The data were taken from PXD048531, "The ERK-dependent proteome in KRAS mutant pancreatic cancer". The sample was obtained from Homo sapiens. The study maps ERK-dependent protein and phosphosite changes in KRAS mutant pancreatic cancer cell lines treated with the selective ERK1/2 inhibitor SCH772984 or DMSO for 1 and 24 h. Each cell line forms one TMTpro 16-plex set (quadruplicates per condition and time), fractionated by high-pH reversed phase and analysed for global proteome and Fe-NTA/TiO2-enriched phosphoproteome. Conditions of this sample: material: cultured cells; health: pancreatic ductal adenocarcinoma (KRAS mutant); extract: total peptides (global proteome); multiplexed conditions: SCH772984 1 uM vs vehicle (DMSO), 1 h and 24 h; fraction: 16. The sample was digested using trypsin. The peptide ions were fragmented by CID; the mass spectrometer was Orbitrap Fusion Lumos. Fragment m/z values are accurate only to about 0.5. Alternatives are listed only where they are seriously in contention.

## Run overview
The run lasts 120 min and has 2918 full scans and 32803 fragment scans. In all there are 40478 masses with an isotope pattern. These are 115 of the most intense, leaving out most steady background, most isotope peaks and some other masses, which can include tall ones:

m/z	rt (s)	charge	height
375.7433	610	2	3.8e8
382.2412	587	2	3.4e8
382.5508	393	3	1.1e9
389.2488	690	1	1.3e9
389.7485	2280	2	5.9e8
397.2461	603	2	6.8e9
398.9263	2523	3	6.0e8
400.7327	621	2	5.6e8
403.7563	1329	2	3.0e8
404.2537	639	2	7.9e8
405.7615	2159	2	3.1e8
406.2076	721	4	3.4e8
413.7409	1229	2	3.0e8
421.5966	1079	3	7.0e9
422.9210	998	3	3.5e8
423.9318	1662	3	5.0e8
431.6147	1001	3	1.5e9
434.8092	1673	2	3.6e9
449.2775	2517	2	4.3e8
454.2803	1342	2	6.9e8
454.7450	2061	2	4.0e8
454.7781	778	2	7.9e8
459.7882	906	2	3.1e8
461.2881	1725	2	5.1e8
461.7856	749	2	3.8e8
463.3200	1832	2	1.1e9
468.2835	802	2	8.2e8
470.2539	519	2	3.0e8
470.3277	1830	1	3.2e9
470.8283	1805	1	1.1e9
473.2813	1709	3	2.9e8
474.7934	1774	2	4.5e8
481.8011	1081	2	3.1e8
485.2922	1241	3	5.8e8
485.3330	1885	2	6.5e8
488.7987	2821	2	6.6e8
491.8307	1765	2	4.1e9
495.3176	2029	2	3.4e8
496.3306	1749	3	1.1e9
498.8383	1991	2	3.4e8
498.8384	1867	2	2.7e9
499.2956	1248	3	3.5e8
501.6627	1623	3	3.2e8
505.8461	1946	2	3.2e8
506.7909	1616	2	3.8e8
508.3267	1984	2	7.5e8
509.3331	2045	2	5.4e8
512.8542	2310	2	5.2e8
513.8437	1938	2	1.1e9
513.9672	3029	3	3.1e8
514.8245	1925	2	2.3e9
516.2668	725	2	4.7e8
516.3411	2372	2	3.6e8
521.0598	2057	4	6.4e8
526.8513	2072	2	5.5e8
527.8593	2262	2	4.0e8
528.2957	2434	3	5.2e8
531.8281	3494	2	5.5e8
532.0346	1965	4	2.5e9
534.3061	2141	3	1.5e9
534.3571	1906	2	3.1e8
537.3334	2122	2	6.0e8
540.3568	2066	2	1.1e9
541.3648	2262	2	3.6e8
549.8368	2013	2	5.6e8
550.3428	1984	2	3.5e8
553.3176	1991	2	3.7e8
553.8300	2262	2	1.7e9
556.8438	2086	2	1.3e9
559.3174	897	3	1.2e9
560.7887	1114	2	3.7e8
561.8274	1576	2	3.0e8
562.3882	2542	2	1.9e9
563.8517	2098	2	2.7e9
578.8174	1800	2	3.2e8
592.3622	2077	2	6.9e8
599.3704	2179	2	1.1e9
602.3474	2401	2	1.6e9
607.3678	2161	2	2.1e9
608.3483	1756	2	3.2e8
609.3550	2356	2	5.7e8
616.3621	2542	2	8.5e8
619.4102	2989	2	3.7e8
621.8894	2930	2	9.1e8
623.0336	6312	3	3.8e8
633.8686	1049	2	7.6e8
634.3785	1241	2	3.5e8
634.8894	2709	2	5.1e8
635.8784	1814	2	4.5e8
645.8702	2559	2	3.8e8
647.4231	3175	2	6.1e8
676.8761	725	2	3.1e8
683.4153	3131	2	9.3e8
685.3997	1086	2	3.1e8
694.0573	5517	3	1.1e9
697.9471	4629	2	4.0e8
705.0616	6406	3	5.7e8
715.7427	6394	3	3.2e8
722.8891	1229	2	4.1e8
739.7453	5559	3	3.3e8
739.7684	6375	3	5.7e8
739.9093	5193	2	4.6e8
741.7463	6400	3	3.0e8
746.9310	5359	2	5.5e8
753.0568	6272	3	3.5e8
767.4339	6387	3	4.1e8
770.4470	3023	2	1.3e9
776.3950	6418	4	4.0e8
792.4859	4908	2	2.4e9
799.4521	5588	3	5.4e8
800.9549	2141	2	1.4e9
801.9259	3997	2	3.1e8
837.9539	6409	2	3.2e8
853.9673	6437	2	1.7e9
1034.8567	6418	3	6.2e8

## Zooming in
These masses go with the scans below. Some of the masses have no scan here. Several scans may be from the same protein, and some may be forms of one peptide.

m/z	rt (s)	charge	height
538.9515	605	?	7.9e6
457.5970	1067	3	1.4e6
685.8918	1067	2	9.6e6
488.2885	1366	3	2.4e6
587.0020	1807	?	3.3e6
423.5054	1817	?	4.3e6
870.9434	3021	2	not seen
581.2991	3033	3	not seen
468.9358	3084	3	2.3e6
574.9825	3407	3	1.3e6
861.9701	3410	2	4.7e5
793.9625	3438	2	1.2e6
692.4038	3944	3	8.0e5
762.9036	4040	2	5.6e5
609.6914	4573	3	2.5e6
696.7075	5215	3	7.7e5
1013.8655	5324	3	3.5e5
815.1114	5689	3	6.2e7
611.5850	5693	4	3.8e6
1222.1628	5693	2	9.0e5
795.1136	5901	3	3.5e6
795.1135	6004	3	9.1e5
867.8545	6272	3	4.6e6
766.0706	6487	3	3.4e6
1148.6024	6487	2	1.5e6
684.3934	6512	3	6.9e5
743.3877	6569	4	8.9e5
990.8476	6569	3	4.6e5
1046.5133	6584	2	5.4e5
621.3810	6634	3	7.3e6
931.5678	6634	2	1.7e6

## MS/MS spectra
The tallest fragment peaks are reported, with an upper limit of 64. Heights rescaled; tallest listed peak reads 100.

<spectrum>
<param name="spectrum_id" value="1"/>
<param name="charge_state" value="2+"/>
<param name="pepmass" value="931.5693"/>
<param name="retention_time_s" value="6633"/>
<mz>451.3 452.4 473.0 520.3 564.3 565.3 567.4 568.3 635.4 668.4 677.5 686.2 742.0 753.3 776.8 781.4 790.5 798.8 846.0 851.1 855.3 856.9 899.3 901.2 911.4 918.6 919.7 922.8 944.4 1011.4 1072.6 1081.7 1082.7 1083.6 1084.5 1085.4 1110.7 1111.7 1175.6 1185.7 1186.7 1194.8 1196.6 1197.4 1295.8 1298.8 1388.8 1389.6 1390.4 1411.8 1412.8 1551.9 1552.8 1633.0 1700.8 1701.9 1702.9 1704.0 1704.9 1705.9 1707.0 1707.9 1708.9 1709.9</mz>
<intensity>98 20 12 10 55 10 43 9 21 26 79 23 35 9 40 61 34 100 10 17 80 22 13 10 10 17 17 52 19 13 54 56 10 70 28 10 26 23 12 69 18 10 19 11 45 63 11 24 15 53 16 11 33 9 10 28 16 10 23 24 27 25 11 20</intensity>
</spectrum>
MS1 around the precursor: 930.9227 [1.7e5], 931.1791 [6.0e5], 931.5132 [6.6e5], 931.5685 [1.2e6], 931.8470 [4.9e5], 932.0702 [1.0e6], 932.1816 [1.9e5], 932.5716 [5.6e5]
Ranking:
* [TMTpro]-FDTIYQILLK[TMTpro] - secure
Protein: E3 ubiquitin/ISG15 ligase TRIM25 (TRIM25, Q14258)
Marked peaks:
m/z 451.3: y1+
m/z 564.3: y2+
m/z 565.3: y2+ iso1
m/z 567.4: b2+
m/z 568.3: b2+ iso1
m/z 668.4: b3+
m/z 677.5: y3+
m/z 781.4: b4+
m/z 790.5: y4+
m/z 918.6: y5+
m/z 922.8: parent-H2O++
m/z 1072.6: b6+
m/z 1081.7: y6+
m/z 1082.7: y6+ iso1
m/z 1185.7: b7+
m/z 1186.7: b7+ iso1
m/z 1194.8: y7+
m/z 1295.8: y8+
m/z 1298.8: b8+
m/z 1411.8: b9+
m/z 1412.8: b9+ iso1

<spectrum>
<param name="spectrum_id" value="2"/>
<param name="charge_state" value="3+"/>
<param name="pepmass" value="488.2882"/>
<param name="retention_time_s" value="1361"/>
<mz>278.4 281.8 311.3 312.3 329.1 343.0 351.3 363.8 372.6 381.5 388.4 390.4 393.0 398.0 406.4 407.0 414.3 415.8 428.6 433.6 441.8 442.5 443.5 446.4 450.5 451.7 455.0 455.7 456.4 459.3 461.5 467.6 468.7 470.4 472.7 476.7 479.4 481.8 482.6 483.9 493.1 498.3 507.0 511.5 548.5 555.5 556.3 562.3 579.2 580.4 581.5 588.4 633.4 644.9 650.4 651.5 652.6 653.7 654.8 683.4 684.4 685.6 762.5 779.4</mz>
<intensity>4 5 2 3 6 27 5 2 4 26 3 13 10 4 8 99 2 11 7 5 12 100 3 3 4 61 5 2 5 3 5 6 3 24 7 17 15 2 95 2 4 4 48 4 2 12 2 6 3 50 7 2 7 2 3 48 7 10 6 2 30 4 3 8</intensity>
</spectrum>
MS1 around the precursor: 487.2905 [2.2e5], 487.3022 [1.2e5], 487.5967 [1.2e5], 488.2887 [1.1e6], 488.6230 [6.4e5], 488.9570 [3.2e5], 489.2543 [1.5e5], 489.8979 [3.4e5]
Ranking:
* [TMTpro]-HLEQAEK[TMTpro] - secure
Protein: Alpha-actinin-4 (ACTN4, O43707)
Marked peaks:
m/z 343.0: b3++
m/z 381.5: y4-H2O++
m/z 390.4: y4++
m/z 407.0: b4++
m/z 442.5: b5++ or b1+
m/z 451.7: y1+
m/z 482.6: parent-H2O+++
m/z 507.0: b6++
m/z 555.5: b2+
m/z 556.3: b2+ iso1
m/z 580.4: y2+
m/z 581.5: y2+ iso1
m/z 651.5: y3+
m/z 652.6: y3+ iso1
m/z 684.4: b3+
m/z 685.6: b3+ iso1
m/z 779.4: y4+

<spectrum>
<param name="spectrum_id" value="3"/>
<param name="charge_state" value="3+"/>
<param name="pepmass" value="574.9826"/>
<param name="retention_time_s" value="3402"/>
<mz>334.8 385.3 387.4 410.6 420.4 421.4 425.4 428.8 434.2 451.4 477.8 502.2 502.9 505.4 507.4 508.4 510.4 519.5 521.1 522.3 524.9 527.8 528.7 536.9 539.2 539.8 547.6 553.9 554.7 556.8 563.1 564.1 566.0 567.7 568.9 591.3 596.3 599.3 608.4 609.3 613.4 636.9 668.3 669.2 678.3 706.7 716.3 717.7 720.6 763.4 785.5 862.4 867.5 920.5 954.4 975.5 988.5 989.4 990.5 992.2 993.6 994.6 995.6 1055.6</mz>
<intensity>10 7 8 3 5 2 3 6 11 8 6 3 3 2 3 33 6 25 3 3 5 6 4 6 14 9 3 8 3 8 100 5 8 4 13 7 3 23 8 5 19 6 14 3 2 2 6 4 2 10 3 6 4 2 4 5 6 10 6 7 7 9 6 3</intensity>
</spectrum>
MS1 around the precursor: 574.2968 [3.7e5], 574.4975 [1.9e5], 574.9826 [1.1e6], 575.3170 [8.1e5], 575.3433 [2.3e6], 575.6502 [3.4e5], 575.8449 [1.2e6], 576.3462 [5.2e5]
Ranking:
* [TMTpro]-QSLSFSTC[Carbamidomethyl]GK[TMTpro] - secure
Protein: Elongator complex protein 1 (ELP1, O95163)
Marked peaks:
m/z 334.8: y3++
m/z 428.8: y5++
m/z 434.2: b5++ or y1-NH3+
m/z 451.4: y1+
m/z 508.4: y2+
m/z 519.5: b7-H2O++
m/z 599.3: b8-H2O++
m/z 608.4: b8++
m/z 668.3: y3+
m/z 669.2: y3+ iso1
m/z 867.5: b5+
m/z 1055.6: b7+

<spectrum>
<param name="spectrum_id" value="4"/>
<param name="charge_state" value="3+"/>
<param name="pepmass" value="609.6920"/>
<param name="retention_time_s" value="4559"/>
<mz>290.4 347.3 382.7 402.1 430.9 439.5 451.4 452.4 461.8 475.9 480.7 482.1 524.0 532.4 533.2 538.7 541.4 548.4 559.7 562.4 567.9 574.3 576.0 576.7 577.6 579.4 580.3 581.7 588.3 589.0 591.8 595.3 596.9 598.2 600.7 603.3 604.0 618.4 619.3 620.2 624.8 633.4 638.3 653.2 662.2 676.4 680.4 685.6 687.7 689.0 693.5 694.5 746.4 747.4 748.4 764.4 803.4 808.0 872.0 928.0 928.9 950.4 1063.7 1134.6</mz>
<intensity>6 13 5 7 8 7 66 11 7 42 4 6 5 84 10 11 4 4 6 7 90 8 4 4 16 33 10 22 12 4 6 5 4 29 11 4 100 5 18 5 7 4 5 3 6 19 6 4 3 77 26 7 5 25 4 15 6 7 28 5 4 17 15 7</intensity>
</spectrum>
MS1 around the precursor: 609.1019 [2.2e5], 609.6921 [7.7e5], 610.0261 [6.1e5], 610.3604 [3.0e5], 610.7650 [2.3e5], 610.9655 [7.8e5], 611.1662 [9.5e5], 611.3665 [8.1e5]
Ranking:
* [TMTpro]-ELAQGFLANQK[TMTpro] - secure
Protein: RB1-inducible coiled-coil protein 1 (RB1CC1, Q8TDY2)
Marked peaks:
m/z 347.3: y3++
m/z 439.5: y5++
m/z 451.4: y1+
m/z 452.4: y1+ iso1
m/z 475.9: b6++
m/z 532.4: b7++
m/z 541.4: y7++
m/z 562.4: y2-NH3+
m/z 567.9: b8++
m/z 579.4: y2+
m/z 580.3: y2+ iso1
m/z 604.0: parent-H2O+++
m/z 618.4: b3+
m/z 624.8: b9++
m/z 676.4: y3-NH3+
m/z 689.0: b10++
m/z 693.5: y3+
m/z 694.5: y3+ iso1
m/z 747.4: y4-NH3+
m/z 748.4: y4-NH3+ iso1
m/z 764.4: y4+
m/z 803.4: b5+
m/z 950.4: b6+
m/z 1063.7: b7+
m/z 1134.6: b8+

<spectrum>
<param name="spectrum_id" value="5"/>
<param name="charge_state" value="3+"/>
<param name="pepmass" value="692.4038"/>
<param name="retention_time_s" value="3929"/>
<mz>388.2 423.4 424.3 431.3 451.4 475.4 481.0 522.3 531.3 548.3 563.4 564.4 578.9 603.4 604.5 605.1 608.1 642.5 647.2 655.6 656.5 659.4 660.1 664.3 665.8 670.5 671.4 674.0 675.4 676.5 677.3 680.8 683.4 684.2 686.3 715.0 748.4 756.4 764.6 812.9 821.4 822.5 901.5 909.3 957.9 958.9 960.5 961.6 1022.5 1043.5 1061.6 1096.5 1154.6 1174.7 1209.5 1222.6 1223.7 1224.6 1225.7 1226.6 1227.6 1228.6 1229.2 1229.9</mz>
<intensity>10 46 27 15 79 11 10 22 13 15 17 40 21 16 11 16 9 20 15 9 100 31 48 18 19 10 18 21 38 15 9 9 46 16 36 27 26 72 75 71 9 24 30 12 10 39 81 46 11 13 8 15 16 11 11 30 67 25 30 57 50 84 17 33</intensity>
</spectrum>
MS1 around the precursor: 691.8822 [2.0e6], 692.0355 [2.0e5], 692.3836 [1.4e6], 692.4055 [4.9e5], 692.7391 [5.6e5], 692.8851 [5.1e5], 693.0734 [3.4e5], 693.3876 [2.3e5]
Ranking:
* [TMTpro]-GQEEIVTLHAEIK[TMTpro] - secure
Protein: Uveal autoantigen with coiled-coil domains and ankyrin repeats (UACA, Q9BZF9)
Marked peaks:
m/z 451.4: y5++ or y1+
m/z 481.0: b6++
m/z 522.3: b7-H2O++
m/z 531.3: b7++
m/z 564.4: y2+
m/z 578.9: b8-H2O++
m/z 608.1: y8++
m/z 656.5: b9++
m/z 664.3: y9++
m/z 748.4: b4+
m/z 756.4: b11++
m/z 764.6: y4+
m/z 812.9: b12++
m/z 901.5: y5+
m/z 960.5: b6+
m/z 961.6: b6+ iso1
m/z 1061.6: b7+
m/z 1174.7: b8+

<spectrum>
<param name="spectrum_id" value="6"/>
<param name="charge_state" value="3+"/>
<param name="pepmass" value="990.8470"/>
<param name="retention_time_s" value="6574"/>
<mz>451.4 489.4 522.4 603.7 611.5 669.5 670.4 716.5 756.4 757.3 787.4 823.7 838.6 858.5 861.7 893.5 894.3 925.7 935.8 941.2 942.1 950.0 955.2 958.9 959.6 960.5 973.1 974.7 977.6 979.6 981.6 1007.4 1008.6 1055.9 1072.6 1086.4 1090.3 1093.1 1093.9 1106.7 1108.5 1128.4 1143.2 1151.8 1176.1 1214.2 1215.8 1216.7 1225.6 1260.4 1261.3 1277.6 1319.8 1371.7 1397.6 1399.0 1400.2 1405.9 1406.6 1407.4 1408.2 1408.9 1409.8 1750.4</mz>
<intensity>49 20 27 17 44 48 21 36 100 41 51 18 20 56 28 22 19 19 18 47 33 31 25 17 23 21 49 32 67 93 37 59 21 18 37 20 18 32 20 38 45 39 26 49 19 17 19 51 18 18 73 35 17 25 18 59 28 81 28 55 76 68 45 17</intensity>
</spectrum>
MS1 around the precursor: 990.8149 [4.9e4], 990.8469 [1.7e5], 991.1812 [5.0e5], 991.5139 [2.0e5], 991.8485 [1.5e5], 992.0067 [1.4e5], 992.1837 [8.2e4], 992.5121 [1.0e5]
Ranking:
* [TMTpro]-LANLAATIC[Carbamidomethyl]SWEDDVNHSFAK[TMTpro] - secure
Protein: Anillin (ANLN, Q9NQW6)
Marked peaks:
m/z 451.4: y1+
m/z 489.4: b2+ or y10+++
m/z 522.4: y2+
m/z 669.5: y3+
m/z 670.4: y3+ iso1
m/z 716.5: b4+
m/z 756.4: y4+
m/z 757.3: y4+ iso1
m/z 787.4: b5+
m/z 858.5: b6+
m/z 893.5: y5+
m/z 950.0: y13++
m/z 959.6: b7+
m/z 1007.4: y6+
m/z 1008.6: y6+ iso1
m/z 1072.6: b8+
m/z 1106.7: y7+
m/z 1108.5: b17++
m/z 1128.4: y17++
m/z 1151.8: b18++
m/z 1260.4: b20++
m/z 1319.8: b10+

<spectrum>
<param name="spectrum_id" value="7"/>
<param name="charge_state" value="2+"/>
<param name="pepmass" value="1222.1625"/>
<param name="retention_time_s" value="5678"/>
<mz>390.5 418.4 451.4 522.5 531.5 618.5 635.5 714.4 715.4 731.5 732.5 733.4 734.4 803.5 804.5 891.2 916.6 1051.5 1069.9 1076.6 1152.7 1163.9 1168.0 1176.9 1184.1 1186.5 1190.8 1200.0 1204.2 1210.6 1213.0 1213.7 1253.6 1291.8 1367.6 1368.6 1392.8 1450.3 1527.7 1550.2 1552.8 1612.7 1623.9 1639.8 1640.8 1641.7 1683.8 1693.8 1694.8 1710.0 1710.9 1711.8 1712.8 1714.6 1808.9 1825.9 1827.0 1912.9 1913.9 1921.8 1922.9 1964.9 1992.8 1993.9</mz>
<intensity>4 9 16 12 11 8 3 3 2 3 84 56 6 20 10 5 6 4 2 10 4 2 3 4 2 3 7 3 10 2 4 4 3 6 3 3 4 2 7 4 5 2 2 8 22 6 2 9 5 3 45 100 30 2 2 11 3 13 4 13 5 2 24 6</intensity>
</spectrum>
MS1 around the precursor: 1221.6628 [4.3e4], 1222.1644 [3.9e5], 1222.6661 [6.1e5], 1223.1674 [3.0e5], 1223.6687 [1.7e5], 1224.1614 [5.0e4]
Ranking:
* [TMTpro]-IISN[Deamidated]ASC[Carbamidomethyl]TTNC[Carbamidomethyl]LAPLAK[TMTpro] - secure
Protein: Glyceraldehyde-3-phosphate dehydrogenase (GAPDH, P04406)
Marked peaks:
m/z 390.5: a1+
m/z 418.4: b1+
m/z 451.4: y1+
m/z 522.5: y2+
m/z 531.5: b2+
m/z 635.5: y3+
m/z 714.4: y4-H2O+
m/z 732.5: y4+
m/z 803.5: y5+
m/z 916.6: y6+
m/z 1051.5: b7+
m/z 1076.6: y7+
m/z 1152.7: b8+
m/z 1190.8: y8+
m/z 1253.6: b9+
m/z 1291.8: y9+
m/z 1367.6: b10+
m/z 1368.6: b10+ iso1
m/z 1392.8: y10+
m/z 1527.7: b11+
m/z 1552.8: y11+
m/z 1612.7: a12+
m/z 1623.9: b12-NH3+
m/z 1639.8: y12+
m/z 1640.8: b12+
m/z 1641.7: b12+ iso1
m/z 1693.8: b13-H2O+ or y13-NH3+
m/z 1710.9: y13+
m/z 1711.8: b13+
m/z 1712.8: b13+ iso1
m/z 1825.9: y14+
m/z 1827.0: y14+ iso1
m/z 1912.9: y15+
m/z 1913.9: y15+ iso1
m/z 1921.8: b15+
m/z 1922.9: b15+ iso1
m/z 1992.8: b16+
m/z 1993.9: b16+ iso1

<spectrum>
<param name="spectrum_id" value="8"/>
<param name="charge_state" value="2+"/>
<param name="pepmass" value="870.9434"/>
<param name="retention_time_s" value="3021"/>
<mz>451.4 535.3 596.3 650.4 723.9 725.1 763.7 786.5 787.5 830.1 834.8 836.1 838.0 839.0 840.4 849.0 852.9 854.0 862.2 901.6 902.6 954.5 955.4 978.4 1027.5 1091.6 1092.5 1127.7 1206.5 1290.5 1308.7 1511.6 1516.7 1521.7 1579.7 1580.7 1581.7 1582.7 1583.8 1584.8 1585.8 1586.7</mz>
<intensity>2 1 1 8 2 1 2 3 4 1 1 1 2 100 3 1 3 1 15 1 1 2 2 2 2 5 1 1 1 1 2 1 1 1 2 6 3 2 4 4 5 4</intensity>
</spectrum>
Ranking:
* [TMTpro]-TEDLGC[Carbamidomethyl]M[Oxidation]YK[TMTpro] - probable
Protein: Cullin-3 (CUL3, Q13618)
Marked peaks:
m/z 451.4: y1+
m/z 535.3: b2+
m/z 650.4: b3+
m/z 862.2: parent-H2O++
m/z 978.4: y5+
m/z 1091.6: y6+
m/z 1092.5: y6+ iso1

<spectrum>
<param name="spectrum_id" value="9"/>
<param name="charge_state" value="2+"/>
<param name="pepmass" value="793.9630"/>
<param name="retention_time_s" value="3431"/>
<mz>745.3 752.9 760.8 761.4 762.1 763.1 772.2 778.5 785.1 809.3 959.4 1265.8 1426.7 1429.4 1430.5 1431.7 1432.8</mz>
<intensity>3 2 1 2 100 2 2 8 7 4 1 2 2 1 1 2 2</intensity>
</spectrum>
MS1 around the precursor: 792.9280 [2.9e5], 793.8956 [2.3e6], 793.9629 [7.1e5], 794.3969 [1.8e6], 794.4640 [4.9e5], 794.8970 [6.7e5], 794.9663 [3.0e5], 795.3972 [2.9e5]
Ranking:
* [TMTpro]-PLLSNASATPVGR - uncertain
Protein: Anillin (ANLN, Q9NQW6), if the peptide is right
Marked peaks:
m/z 785.1: parent-H2O++

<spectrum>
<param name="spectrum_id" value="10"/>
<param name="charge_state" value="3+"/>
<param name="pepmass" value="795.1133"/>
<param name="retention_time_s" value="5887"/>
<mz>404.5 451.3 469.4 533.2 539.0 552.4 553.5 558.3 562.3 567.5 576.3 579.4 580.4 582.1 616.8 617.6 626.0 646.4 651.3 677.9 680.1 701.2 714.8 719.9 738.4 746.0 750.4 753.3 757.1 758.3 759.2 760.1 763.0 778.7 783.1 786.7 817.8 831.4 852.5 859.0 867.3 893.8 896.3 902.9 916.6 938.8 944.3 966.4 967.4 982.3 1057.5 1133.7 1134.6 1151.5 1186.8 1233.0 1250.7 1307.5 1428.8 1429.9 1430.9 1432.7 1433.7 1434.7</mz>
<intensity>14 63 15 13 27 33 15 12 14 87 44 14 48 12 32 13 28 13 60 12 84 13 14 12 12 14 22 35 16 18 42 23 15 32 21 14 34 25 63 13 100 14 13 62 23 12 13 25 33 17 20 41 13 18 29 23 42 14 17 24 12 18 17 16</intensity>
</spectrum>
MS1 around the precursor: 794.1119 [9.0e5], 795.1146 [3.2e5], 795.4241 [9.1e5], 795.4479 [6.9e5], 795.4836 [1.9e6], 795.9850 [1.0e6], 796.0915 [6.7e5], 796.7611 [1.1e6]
Ranking:
* [TMTpro]-QFASQ[Deamidated]ANVVGPWIQTK[TMTpro] - uncertain
* [TMTpro]-QFASQAN[Deamidated]VVGPWIQTK[TMTpro] - uncertain
These differ only in where the modification sits.
Protein: Alpha-actinin-4 (ACTN4, O43707)
Marked peaks (top candidate):
m/z 451.3: y1+
m/z 539.0: y6++
m/z 552.4: y2+
m/z 553.5: y2+ iso1
m/z 562.3: b2-H2O+
m/z 567.5: b8-H2O++ or y7++
m/z 576.3: b8++
m/z 580.4: b2+
m/z 616.8: y8++ or b9-H2O++
m/z 626.0: b9++
m/z 651.3: b3+
m/z 738.4: b4+
m/z 759.2: y11++
m/z 852.5: b13++
m/z 867.3: y13++ or b5+
m/z 902.9: y14++
m/z 916.6: b14++
m/z 967.4: b15++
m/z 1133.7: y7+
m/z 1134.6: y7+ iso1
m/z 1151.5: b8+
m/z 1250.7: b9+
m/z 1428.8: y10-NH3+

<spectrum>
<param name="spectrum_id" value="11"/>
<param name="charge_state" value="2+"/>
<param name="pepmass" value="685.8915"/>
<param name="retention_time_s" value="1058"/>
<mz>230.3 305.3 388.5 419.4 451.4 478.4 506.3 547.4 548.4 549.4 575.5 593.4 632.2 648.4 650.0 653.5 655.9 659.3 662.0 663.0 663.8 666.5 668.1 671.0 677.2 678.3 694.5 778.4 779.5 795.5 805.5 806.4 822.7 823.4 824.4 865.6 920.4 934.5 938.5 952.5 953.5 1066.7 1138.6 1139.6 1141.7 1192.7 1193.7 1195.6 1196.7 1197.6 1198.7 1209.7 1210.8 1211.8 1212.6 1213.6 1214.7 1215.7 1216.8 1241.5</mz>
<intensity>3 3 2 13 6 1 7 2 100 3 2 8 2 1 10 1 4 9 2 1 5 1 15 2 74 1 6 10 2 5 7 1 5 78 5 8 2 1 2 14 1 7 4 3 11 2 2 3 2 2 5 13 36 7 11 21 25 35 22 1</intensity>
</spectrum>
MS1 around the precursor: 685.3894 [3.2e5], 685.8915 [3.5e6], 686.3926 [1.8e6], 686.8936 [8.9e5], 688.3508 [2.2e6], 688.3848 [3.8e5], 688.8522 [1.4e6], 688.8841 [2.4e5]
Ranking:
* [TMTpro]-NSSTEPK[TMTpro] - secure
Protein: Anillin (ANLN, Q9NQW6)
Marked peaks:
m/z 419.4: b1+
m/z 451.4: y1+
m/z 506.3: b2+
m/z 548.4: y2+
m/z 549.4: y2+ iso1
m/z 575.5: b3-H2O+
m/z 593.4: b3+
m/z 677.2: parent-H2O++
m/z 694.5: b4+
m/z 778.4: y4+
m/z 779.5: y4+ iso1
m/z 795.5: a5+
m/z 805.5: b5-H2O+
m/z 823.4: b5+
m/z 824.4: b5+ iso1
m/z 865.6: y5+
m/z 934.5: y6-H2O+
m/z 952.5: y6+
m/z 953.5: y6+ iso1

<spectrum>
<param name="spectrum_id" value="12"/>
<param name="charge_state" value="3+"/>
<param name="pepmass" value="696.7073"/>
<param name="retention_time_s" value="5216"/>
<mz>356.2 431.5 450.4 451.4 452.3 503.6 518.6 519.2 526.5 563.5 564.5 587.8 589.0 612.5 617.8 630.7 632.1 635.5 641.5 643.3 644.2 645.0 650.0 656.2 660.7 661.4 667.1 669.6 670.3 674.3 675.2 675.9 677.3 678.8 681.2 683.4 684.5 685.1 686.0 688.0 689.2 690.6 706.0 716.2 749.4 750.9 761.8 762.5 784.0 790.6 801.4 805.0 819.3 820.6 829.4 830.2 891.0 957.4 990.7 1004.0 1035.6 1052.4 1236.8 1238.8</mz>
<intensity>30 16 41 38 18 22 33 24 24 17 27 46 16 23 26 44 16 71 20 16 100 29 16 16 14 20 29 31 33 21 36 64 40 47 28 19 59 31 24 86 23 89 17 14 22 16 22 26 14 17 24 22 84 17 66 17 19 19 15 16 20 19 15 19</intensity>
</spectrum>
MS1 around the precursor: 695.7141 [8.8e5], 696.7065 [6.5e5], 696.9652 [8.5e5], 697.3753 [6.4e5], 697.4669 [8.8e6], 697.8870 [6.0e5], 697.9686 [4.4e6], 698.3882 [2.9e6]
Ranking:
* [TMTpro]-LQAMAPEEILQEQQR - probable
Protein: RNA polymerase II-associated protein 1 (RPAP1, Q9BWH6)
Marked peaks:
m/z 587.8: b8++
m/z 635.5: y10++
m/z 644.2: b9++
m/z 688.0: y5+
m/z 689.2: y5+ iso1
m/z 690.6: parent-H2O+++
m/z 801.4: y6+ or b5-H2O+
m/z 819.3: b5+
m/z 829.4: b12++
m/z 957.4: b14++

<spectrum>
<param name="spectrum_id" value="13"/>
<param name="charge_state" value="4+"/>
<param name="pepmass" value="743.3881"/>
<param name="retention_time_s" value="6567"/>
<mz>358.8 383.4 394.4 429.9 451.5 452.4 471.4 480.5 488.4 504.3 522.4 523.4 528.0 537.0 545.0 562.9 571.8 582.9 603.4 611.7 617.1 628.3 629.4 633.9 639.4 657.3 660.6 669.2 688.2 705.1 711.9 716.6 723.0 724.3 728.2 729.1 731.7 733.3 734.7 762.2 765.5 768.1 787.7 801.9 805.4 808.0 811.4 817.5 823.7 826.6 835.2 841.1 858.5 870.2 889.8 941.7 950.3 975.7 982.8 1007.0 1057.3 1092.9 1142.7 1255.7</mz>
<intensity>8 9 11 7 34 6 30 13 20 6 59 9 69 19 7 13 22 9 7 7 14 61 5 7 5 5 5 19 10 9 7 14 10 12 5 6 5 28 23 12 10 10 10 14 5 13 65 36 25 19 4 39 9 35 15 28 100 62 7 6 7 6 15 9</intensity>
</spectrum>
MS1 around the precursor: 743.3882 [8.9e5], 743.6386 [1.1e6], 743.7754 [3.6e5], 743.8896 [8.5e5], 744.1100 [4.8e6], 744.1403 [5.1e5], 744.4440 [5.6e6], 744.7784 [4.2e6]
Same neutral mass as scan 6, at another charge and at about the same time. Shared peaks include scan 6's b4+, b5+, b6+, y1+, y2+ and y13++.
Ranking:
* [TMTpro]-LANLAATIC[Carbamidomethyl]SWEDDVNHSFAK[TMTpro] - secure
Protein: Anillin (ANLN, Q9NQW6)
Marked peaks:
m/z 394.4: b5++
m/z 451.5: y1+
m/z 452.4: y1+ iso1
m/z 471.4: b2-H2O+
m/z 480.5: b7++
m/z 522.4: y2+
m/z 523.4: y2+ iso1
m/z 603.4: b3+
m/z 617.1: b9++
m/z 633.9: y13+++
m/z 660.6: b10++
m/z 669.2: y9++ or y3+
m/z 705.1: y15+++
m/z 716.6: b4+
m/z 733.3: y10++
m/z 787.7: b5+
m/z 826.6: y11++
m/z 858.5: b6+
m/z 870.2: y12++
m/z 941.7: b7-H2O+ or y13-NH3++
m/z 950.3: y13++
m/z 982.8: b15++
m/z 1057.3: y15++
m/z 1092.9: y16++
m/z 1142.7: b18-H2O++

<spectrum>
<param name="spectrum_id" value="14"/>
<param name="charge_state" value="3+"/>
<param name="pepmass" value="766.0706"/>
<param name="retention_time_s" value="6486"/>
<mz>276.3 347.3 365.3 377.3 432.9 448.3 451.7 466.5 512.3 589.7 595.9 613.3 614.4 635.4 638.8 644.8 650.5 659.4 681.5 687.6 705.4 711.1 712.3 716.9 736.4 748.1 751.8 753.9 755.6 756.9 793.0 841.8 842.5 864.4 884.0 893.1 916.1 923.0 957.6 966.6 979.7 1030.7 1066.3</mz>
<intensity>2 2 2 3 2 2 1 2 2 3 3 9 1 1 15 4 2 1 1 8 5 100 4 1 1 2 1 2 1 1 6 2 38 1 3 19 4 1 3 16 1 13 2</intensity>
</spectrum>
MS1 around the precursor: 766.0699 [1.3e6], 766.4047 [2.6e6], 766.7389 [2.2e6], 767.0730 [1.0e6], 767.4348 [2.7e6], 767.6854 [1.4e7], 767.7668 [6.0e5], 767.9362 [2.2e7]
Ranking:
* [TMTpro]-IM[Oxidation]SLVDPNHSGLVTFQAF - secure
Protein: Alpha-actinin-4 (ACTN4, O43707)
Marked peaks:
m/z 365.3: y3+
m/z 512.3: y4+
m/z 595.9: b8++
m/z 613.3: y5+
m/z 614.4: y5+ iso1
m/z 793.0: b12++
m/z 842.5: b13++
m/z 884.0: b14-H2O++
m/z 893.1: b14++
m/z 957.6: b15-H2O++
m/z 966.6: b15++
m/z 1030.7: b16++

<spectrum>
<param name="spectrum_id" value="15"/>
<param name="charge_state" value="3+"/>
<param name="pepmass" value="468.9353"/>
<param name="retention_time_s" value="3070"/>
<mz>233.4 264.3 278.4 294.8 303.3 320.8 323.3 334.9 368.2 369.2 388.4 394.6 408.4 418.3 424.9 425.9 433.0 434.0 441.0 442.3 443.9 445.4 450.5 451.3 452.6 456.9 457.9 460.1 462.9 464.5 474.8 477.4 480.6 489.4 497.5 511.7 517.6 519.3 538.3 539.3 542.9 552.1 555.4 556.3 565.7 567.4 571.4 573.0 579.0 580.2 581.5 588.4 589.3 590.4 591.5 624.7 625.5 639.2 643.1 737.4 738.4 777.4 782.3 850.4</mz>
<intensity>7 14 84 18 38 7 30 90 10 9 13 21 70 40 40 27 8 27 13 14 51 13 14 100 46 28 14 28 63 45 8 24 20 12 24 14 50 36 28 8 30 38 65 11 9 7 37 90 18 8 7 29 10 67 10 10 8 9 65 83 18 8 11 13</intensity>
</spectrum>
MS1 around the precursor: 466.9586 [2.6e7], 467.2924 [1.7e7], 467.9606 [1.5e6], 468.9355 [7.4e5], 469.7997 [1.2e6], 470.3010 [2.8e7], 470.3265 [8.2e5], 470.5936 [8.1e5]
Ranking:
* [TMTpro]-LHLFASEQR - secure
Protein: DnaJ homolog subfamily C member 13 (DNAJC13, O75165)
Marked peaks:
m/z 278.4: b2++
m/z 303.3: y2+
m/z 334.9: b3++
m/z 408.4: b4++
m/z 418.3: b1+
m/z 443.9: b5++
m/z 519.3: y4+
m/z 552.1: b7++
m/z 555.4: b2+
m/z 556.3: b2+ iso1
m/z 590.4: y5+
m/z 591.5: y5+ iso1
m/z 737.4: y6+
m/z 738.4: y6+ iso1
m/z 850.4: y7+

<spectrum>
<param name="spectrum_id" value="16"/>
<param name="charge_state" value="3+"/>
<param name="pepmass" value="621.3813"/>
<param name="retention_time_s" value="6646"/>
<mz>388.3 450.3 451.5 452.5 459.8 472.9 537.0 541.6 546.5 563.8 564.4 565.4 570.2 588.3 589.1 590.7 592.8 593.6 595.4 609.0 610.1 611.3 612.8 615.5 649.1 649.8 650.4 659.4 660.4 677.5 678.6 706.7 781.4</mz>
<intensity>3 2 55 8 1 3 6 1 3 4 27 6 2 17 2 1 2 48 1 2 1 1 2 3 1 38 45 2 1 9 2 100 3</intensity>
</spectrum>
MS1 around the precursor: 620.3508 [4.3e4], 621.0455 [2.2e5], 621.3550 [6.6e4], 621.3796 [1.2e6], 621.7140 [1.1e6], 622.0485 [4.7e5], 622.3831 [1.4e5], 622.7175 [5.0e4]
Same neutral mass as scan 1, at another charge and at about the same time. Shared peaks include scan 1's b4+, y1+, y2+ and y3+.
Ranking:
* [TMTpro]-FDTIYQILLK[TMTpro] - secure
Protein: E3 ubiquitin/ISG15 ligase TRIM25 (TRIM25, Q14258)
Marked peaks:
m/z 451.5: y1+
m/z 472.9: b5++
m/z 537.0: b6++
m/z 546.5: y2-H2O+
m/z 564.4: y2+
m/z 565.4: y2+ iso1
m/z 593.6: b7++
m/z 615.5: parent-H2O+++
m/z 649.8: b8++
m/z 677.5: y3+
m/z 678.6: y3+ iso1
m/z 706.7: b9++
m/z 781.4: b4+

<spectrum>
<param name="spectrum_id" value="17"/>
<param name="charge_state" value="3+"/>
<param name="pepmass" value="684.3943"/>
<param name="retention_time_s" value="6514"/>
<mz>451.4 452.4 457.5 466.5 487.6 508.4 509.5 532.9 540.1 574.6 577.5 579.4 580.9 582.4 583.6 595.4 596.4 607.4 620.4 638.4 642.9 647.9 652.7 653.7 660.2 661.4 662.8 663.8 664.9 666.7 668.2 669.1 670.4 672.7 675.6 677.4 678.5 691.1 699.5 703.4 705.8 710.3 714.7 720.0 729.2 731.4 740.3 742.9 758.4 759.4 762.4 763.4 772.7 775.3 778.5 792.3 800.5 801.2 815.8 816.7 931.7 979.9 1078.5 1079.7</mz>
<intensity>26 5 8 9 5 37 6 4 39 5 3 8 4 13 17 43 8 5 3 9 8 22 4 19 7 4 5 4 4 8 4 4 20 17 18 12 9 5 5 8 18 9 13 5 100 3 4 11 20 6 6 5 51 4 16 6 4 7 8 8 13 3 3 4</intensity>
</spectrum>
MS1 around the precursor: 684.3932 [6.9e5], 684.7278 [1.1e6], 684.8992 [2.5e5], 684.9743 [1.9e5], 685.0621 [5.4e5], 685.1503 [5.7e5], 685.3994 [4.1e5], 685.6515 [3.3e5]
Ranking:
* [TMTpro]-AILESLFSQYSGK[TMTpro] - secure
Protein: Zinc finger ZZ-type and EF-hand domain-containing protein 1 (ZZEF1, O43149)
Marked peaks:
m/z 451.4: y1+
m/z 452.4: y1+ iso1
m/z 457.5: b6-H2O++
m/z 466.5: b6++
m/z 508.4: y2+
m/z 509.5: y2+ iso1
m/z 540.1: b7++
m/z 583.6: b8++
m/z 595.4: y3+
m/z 596.4: y3+ iso1
m/z 638.4: b9-H2O++
m/z 647.9: b9++
m/z 729.2: b10++
m/z 758.4: y4+
m/z 759.4: y4+ iso1
m/z 772.7: b11++
m/z 800.5: b5-H2O+
m/z 931.7: b6+

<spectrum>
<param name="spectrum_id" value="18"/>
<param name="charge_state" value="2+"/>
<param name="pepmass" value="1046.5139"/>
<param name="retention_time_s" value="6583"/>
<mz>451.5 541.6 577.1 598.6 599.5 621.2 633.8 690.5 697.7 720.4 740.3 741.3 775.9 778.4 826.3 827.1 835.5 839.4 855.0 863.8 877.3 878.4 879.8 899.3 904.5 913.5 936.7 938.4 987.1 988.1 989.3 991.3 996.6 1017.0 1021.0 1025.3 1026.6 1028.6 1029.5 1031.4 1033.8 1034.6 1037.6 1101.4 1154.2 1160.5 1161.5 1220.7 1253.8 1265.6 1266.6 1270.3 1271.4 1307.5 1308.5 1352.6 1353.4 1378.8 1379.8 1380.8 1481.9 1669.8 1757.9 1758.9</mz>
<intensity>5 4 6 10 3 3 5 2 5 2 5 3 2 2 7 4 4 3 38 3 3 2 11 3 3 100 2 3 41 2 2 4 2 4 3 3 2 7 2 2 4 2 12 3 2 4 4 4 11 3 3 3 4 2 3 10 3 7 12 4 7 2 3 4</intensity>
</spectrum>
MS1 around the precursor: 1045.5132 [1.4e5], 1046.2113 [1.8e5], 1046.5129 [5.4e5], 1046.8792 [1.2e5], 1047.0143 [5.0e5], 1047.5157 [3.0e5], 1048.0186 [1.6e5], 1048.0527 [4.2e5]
Ranking:
* [TMTpro]-WGDAGAEYVVESTGVFT - probable
Protein: Glyceraldehyde-3-phosphate dehydrogenase (GAPDH, P04406)
Marked peaks:
m/z 740.3: y7+
m/z 839.4: y8+
m/z 938.4: y9+
m/z 991.3: b7+
m/z 1037.6: parent-H2O++
m/z 1253.8: b9+
m/z 1352.6: b10+
m/z 1481.9: b11+
m/z 1669.8: b13+

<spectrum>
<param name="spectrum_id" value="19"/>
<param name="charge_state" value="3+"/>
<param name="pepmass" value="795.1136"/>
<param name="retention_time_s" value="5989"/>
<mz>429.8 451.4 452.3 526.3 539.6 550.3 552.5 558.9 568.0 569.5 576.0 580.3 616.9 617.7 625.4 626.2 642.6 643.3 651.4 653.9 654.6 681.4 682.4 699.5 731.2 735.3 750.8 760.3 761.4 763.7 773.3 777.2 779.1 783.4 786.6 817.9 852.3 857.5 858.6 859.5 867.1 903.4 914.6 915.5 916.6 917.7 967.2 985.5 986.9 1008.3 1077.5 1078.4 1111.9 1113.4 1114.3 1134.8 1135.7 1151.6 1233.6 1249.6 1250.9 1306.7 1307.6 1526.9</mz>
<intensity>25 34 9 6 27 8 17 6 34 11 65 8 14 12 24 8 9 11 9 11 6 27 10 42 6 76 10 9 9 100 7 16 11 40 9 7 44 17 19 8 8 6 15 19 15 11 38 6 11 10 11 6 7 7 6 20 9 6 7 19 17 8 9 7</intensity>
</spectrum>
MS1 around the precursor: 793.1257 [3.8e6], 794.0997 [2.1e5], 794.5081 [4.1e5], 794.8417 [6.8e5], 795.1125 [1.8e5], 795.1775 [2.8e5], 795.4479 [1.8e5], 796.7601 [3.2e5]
Ranking:
* [TMTpro]-QFASQANVVGPWIQ[Deamidated]TK[TMTpro] - secure
Protein: Alpha-actinin-4 (ACTN4, O43707)
Marked peaks:
m/z 451.4: y1+
m/z 452.3: y1+ iso1
m/z 526.3: b7++
m/z 539.6: y6++
m/z 552.5: y2+
m/z 568.0: y7++
m/z 576.0: b8++
m/z 580.3: b2+
m/z 625.4: b9++
m/z 651.4: b3+
m/z 653.9: b10++
m/z 681.4: y3+
m/z 682.4: y3+ iso1
m/z 786.6: b12-H2O++
m/z 852.3: b13++
m/z 867.1: y13++
m/z 967.2: b15++
m/z 1077.5: y6+
m/z 1078.4: y6+ iso1
m/z 1134.8: y7+
m/z 1135.7: y7+ iso1
m/z 1233.6: y8+
m/z 1249.6: b9+
m/z 1306.7: b10+

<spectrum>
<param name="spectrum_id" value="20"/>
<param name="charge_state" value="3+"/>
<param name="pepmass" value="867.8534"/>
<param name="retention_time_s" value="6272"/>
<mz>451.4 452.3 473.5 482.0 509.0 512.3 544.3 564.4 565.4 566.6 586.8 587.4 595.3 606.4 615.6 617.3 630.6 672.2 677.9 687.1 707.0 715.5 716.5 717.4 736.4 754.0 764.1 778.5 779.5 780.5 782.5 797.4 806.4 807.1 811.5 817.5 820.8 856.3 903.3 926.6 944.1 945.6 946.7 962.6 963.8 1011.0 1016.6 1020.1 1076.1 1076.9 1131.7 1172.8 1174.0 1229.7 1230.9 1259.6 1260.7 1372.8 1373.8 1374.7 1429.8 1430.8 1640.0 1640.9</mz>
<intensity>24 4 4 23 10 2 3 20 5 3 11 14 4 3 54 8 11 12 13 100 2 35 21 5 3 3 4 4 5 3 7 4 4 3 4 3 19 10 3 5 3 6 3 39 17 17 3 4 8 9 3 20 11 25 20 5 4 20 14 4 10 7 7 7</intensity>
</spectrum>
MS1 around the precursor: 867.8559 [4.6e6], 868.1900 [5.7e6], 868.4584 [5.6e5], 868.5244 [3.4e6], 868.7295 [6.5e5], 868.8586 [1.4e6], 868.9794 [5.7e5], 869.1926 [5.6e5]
Ranking:
* [TMTpro]-NVVVTQADQIGPLPSTLIK[TMTpro] - secure
Protein: Thioredoxin domain-containing protein 15 (TXNDC15, Q96J42)
Marked peaks:
m/z 451.4: y1+
m/z 452.3: y1+ iso1
m/z 482.0: y6++
m/z 509.0: b7++
m/z 564.4: y2+
m/z 565.4: y2+ iso1
m/z 586.8: y8++
m/z 606.4: y9-H2O++
m/z 615.6: y9++
m/z 617.3: b3+
m/z 630.6: b9++
m/z 672.2: y10++
m/z 677.9: b10-H2O++
m/z 687.1: b10++
m/z 715.5: b11++
m/z 764.1: b12++
m/z 778.5: y4+
m/z 811.5: b13-H2O++
m/z 817.5: b5+
m/z 962.6: y6+
m/z 1016.6: b7+
m/z 1076.1: b18++
m/z 1131.7: b8+
m/z 1172.8: y8+
m/z 1174.0: y8+ iso1
m/z 1229.7: y9+
m/z 1230.9: y9+ iso1
m/z 1259.6: b9+
m/z 1260.7: b9+ iso1
m/z 1372.8: b10+
m/z 1373.8: b10+ iso1
m/z 1429.8: b11+
m/z 1430.8: b11+ iso1
m/z 1640.0: b13+
m/z 1640.9: b13+ iso1

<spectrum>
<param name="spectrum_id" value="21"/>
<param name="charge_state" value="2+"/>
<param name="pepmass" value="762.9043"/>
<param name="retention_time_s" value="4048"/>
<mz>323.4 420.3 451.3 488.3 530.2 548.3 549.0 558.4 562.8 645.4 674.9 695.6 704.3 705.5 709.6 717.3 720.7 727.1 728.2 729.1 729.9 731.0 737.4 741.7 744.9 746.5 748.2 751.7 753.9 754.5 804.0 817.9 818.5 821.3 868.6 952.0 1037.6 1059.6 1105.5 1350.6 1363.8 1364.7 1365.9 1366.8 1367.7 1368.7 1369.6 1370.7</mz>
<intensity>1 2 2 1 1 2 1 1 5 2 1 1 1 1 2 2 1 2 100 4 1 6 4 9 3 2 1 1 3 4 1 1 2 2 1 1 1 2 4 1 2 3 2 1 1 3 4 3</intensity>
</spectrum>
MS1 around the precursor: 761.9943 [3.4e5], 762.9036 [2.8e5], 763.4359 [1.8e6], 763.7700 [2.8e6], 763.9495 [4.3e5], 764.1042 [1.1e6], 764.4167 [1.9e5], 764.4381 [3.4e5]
Ranking:
* [TMTpro]-DQC[Carbamidomethyl]ISELISR - probable
Protein: RB1-inducible coiled-coil protein 1 (RB1CC1, Q8TDY2)
Marked peaks:
m/z 420.3: b1+
m/z 753.9: parent-H2O++
m/z 1105.5: y9+

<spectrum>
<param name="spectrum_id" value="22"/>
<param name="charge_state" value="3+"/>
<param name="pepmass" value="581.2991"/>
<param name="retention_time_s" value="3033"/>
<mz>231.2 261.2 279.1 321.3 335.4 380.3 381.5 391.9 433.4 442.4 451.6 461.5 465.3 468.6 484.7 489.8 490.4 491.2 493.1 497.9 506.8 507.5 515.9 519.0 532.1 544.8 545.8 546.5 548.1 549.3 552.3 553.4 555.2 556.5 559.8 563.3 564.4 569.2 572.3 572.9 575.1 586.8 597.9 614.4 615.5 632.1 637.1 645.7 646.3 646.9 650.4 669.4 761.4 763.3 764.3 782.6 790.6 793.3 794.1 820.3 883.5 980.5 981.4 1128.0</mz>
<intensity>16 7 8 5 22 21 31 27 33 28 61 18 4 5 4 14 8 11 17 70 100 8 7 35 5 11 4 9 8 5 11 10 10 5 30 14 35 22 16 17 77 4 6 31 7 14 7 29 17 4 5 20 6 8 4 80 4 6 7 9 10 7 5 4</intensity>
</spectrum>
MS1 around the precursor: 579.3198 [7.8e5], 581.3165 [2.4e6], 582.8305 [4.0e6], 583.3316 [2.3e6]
Ranking:
* [TMTpro]-TEDLGC[Carbamidomethyl]M[Oxidation]YK[TMTpro] with an M+1 precursor - secure
Protein: Cullin-3 (CUL3, Q13618)
Marked peaks:
m/z 433.4: y1-H2O+
m/z 451.6: y1+
m/z 461.5: y4++
m/z 489.8: y5++
m/z 491.2: b6++
m/z 546.5: y6++
m/z 555.2: b7-H2O++
m/z 564.4: b7++
m/z 575.1: parent-H2O+++
m/z 614.4: y2+
m/z 615.5: y2+ iso1
m/z 645.7: b8++
m/z 650.4: b3+
m/z 761.4: y3+
m/z 763.3: b4+
m/z 764.3: b4+ iso1
m/z 820.3: b5+
m/z 980.5: b6+
m/z 981.4: b6+ iso1

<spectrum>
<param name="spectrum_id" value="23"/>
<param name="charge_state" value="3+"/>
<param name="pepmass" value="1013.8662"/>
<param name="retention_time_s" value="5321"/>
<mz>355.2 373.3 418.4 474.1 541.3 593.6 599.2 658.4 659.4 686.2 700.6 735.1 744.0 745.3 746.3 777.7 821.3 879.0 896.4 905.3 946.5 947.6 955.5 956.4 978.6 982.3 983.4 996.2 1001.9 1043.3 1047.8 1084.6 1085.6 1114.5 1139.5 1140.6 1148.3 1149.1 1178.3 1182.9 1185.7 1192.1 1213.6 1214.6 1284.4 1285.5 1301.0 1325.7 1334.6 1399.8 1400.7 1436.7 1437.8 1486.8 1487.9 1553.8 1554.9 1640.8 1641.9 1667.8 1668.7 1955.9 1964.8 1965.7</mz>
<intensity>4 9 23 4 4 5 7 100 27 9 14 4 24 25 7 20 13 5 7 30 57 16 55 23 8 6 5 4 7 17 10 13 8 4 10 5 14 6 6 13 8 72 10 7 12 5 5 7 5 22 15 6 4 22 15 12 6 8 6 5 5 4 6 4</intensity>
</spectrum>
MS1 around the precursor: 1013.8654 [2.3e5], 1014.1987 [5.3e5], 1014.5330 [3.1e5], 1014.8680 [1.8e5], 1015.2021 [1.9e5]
Ranking:
* [TMTpro]-LPSSSGLPAADVSPATAEEPLSPSTPTR - secure
Protein: Zinc finger ZZ-type and EF-hand domain-containing protein 1 (ZZEF1, O43149)
Marked peaks:
m/z 355.2: y3-H2O+
m/z 373.3: y3+ or y7++
m/z 418.4: b1+
m/z 474.1: y4+
m/z 658.4: y6+
m/z 659.4: y6+ iso1
m/z 700.6: b12++
m/z 744.0: b13++
m/z 745.3: y7+
m/z 746.3: y7+ iso1
m/z 777.7: y15++
m/z 821.3: y16++
m/z 905.3: b17-H2O++
m/z 946.5: b7+
m/z 947.6: b7+ iso1
m/z 955.5: y9+
m/z 956.4: y9+ iso1
m/z 978.6: b18++
m/z 1043.3: b19++
m/z 1047.8: y21++
m/z 1084.6: y10+
m/z 1085.6: y10+ iso1
m/z 1114.5: b9+
m/z 1148.3: b21++
m/z 1182.9: b22-H2O++
m/z 1185.7: b10+
m/z 1192.1: b22++
m/z 1213.6: y11+
m/z 1214.6: y11+ iso1
m/z 1399.8: b12+
m/z 1400.7: b12+ iso1
m/z 1486.8: b13+
m/z 1487.9: b13+ iso1
m/z 1553.8: y15+
m/z 1554.9: y15+ iso1
m/z 1640.8: y16+
m/z 1641.9: y16+ iso1
m/z 1955.9: b18+

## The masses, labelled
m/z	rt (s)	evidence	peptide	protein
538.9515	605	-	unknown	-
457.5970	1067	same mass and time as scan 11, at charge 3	[TMTpro]-NSSTEPK[TMTpro]	ANLN
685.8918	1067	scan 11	[TMTpro]-NSSTEPK[TMTpro]	ANLN
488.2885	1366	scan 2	[TMTpro]-HLEQAEK[TMTpro]	ACTN4
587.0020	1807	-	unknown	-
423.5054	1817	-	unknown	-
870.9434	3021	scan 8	[TMTpro]-TEDLGC[Carbamidomethyl]M[Oxidation]YK[TMTpro]	CUL3
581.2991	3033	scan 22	[TMTpro]-TEDLGC[Carbamidomethyl]M[Oxidation]YK[TMTpro] with an M+1 precursor	CUL3
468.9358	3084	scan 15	[TMTpro]-LHLFASEQR	DNAJC13
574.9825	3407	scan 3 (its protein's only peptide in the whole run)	[TMTpro]-QSLSFSTC[Carbamidomethyl]GK[TMTpro]	ELP1 (rests on one peptide)
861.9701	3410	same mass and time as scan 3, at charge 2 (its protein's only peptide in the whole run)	[TMTpro]-QSLSFSTC[Carbamidomethyl]GK[TMTpro]	ELP1 (rests on one peptide)
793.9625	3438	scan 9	[TMTpro]-PLLSNASATPVGR (uncertain)	ANLN, if the peptide is right
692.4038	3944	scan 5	[TMTpro]-GQEEIVTLHAEIK[TMTpro]	UACA
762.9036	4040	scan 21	[TMTpro]-DQC[Carbamidomethyl]ISELISR	RB1CC1
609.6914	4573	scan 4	[TMTpro]-ELAQGFLANQK[TMTpro]	RB1CC1
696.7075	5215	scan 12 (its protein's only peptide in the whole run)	[TMTpro]-LQAMAPEEILQEQQR	RPAP1 (rests on one peptide)
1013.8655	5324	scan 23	[TMTpro]-LPSSSGLPAADVSPATAEEPLSPSTPTR	ZZEF1
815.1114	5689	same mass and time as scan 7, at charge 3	[TMTpro]-IISN[Deamidated]ASC[Carbamidomethyl]TTNC[Carbamidomethyl]LAPLAK[TMTpro]	GAPDH
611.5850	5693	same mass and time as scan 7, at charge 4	[TMTpro]-IISN[Deamidated]ASC[Carbamidomethyl]TTNC[Carbamidomethyl]LAPLAK[TMTpro]	GAPDH
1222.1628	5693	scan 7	[TMTpro]-IISN[Deamidated]ASC[Carbamidomethyl]TTNC[Carbamidomethyl]LAPLAK[TMTpro]	GAPDH
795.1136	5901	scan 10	[TMTpro]-QFASQ[Deamidated]ANVVGPWIQTK[TMTpro] (site uncertain)	ACTN4
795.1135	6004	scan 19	[TMTpro]-QFASQANVVGPWIQ[Deamidated]TK[TMTpro]	ACTN4
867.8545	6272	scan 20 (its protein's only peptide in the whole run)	[TMTpro]-NVVVTQADQIGPLPSTLIK[TMTpro]	TXNDC15 (rests on one peptide)
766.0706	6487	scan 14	[TMTpro]-IM[Oxidation]SLVDPNHSGLVTFQAF	ACTN4
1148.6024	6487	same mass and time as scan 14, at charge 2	[TMTpro]-IM[Oxidation]SLVDPNHSGLVTFQAF	ACTN4
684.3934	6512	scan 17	[TMTpro]-AILESLFSQYSGK[TMTpro]	ZZEF1
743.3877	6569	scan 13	[TMTpro]-LANLAATIC[Carbamidomethyl]SWEDDVNHSFAK[TMTpro]	ANLN
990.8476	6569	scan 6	[TMTpro]-LANLAATIC[Carbamidomethyl]SWEDDVNHSFAK[TMTpro]	ANLN
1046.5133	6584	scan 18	[TMTpro]-WGDAGAEYVVESTGVFT	GAPDH
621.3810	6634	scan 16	[TMTpro]-FDTIYQILLK[TMTpro]	TRIM25
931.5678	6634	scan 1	[TMTpro]-FDTIYQILLK[TMTpro]	TRIM25

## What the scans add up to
- Scans 2, 10, 14 and 19: 3 peptides of Alpha-actinin-4 (ACTN4, O43707). These scans cover residues 389-395, 653-668 and 814-831 of its 911 residues.
- Scans 4 and 21: 2 peptides of RB1-inducible coiled-coil protein 1 (RB1CC1, Q8TDY2). These scans cover residues 388-398 and 1134-1143 of its 1594 residues.
- Scans 6, 11 and 13: 2 peptides of Anillin (ANLN, Q9NQW6). These scans cover residues 202-222 and 501-507 of its 1124 residues. Scan 9 may belong here too.
- Scans 7 and 18: 2 peptides of Glyceraldehyde-3-phosphate dehydrogenase (GAPDH, P04406). These scans cover residues 87-103 and 146-162 of its 335 residues.
- Scans 17 and 23: 2 peptides of Zinc finger ZZ-type and EF-hand domain-containing protein 1 (ZZEF1, O43149). These scans cover residues 1007-1019 and 1497-1524 of its 2961 residues.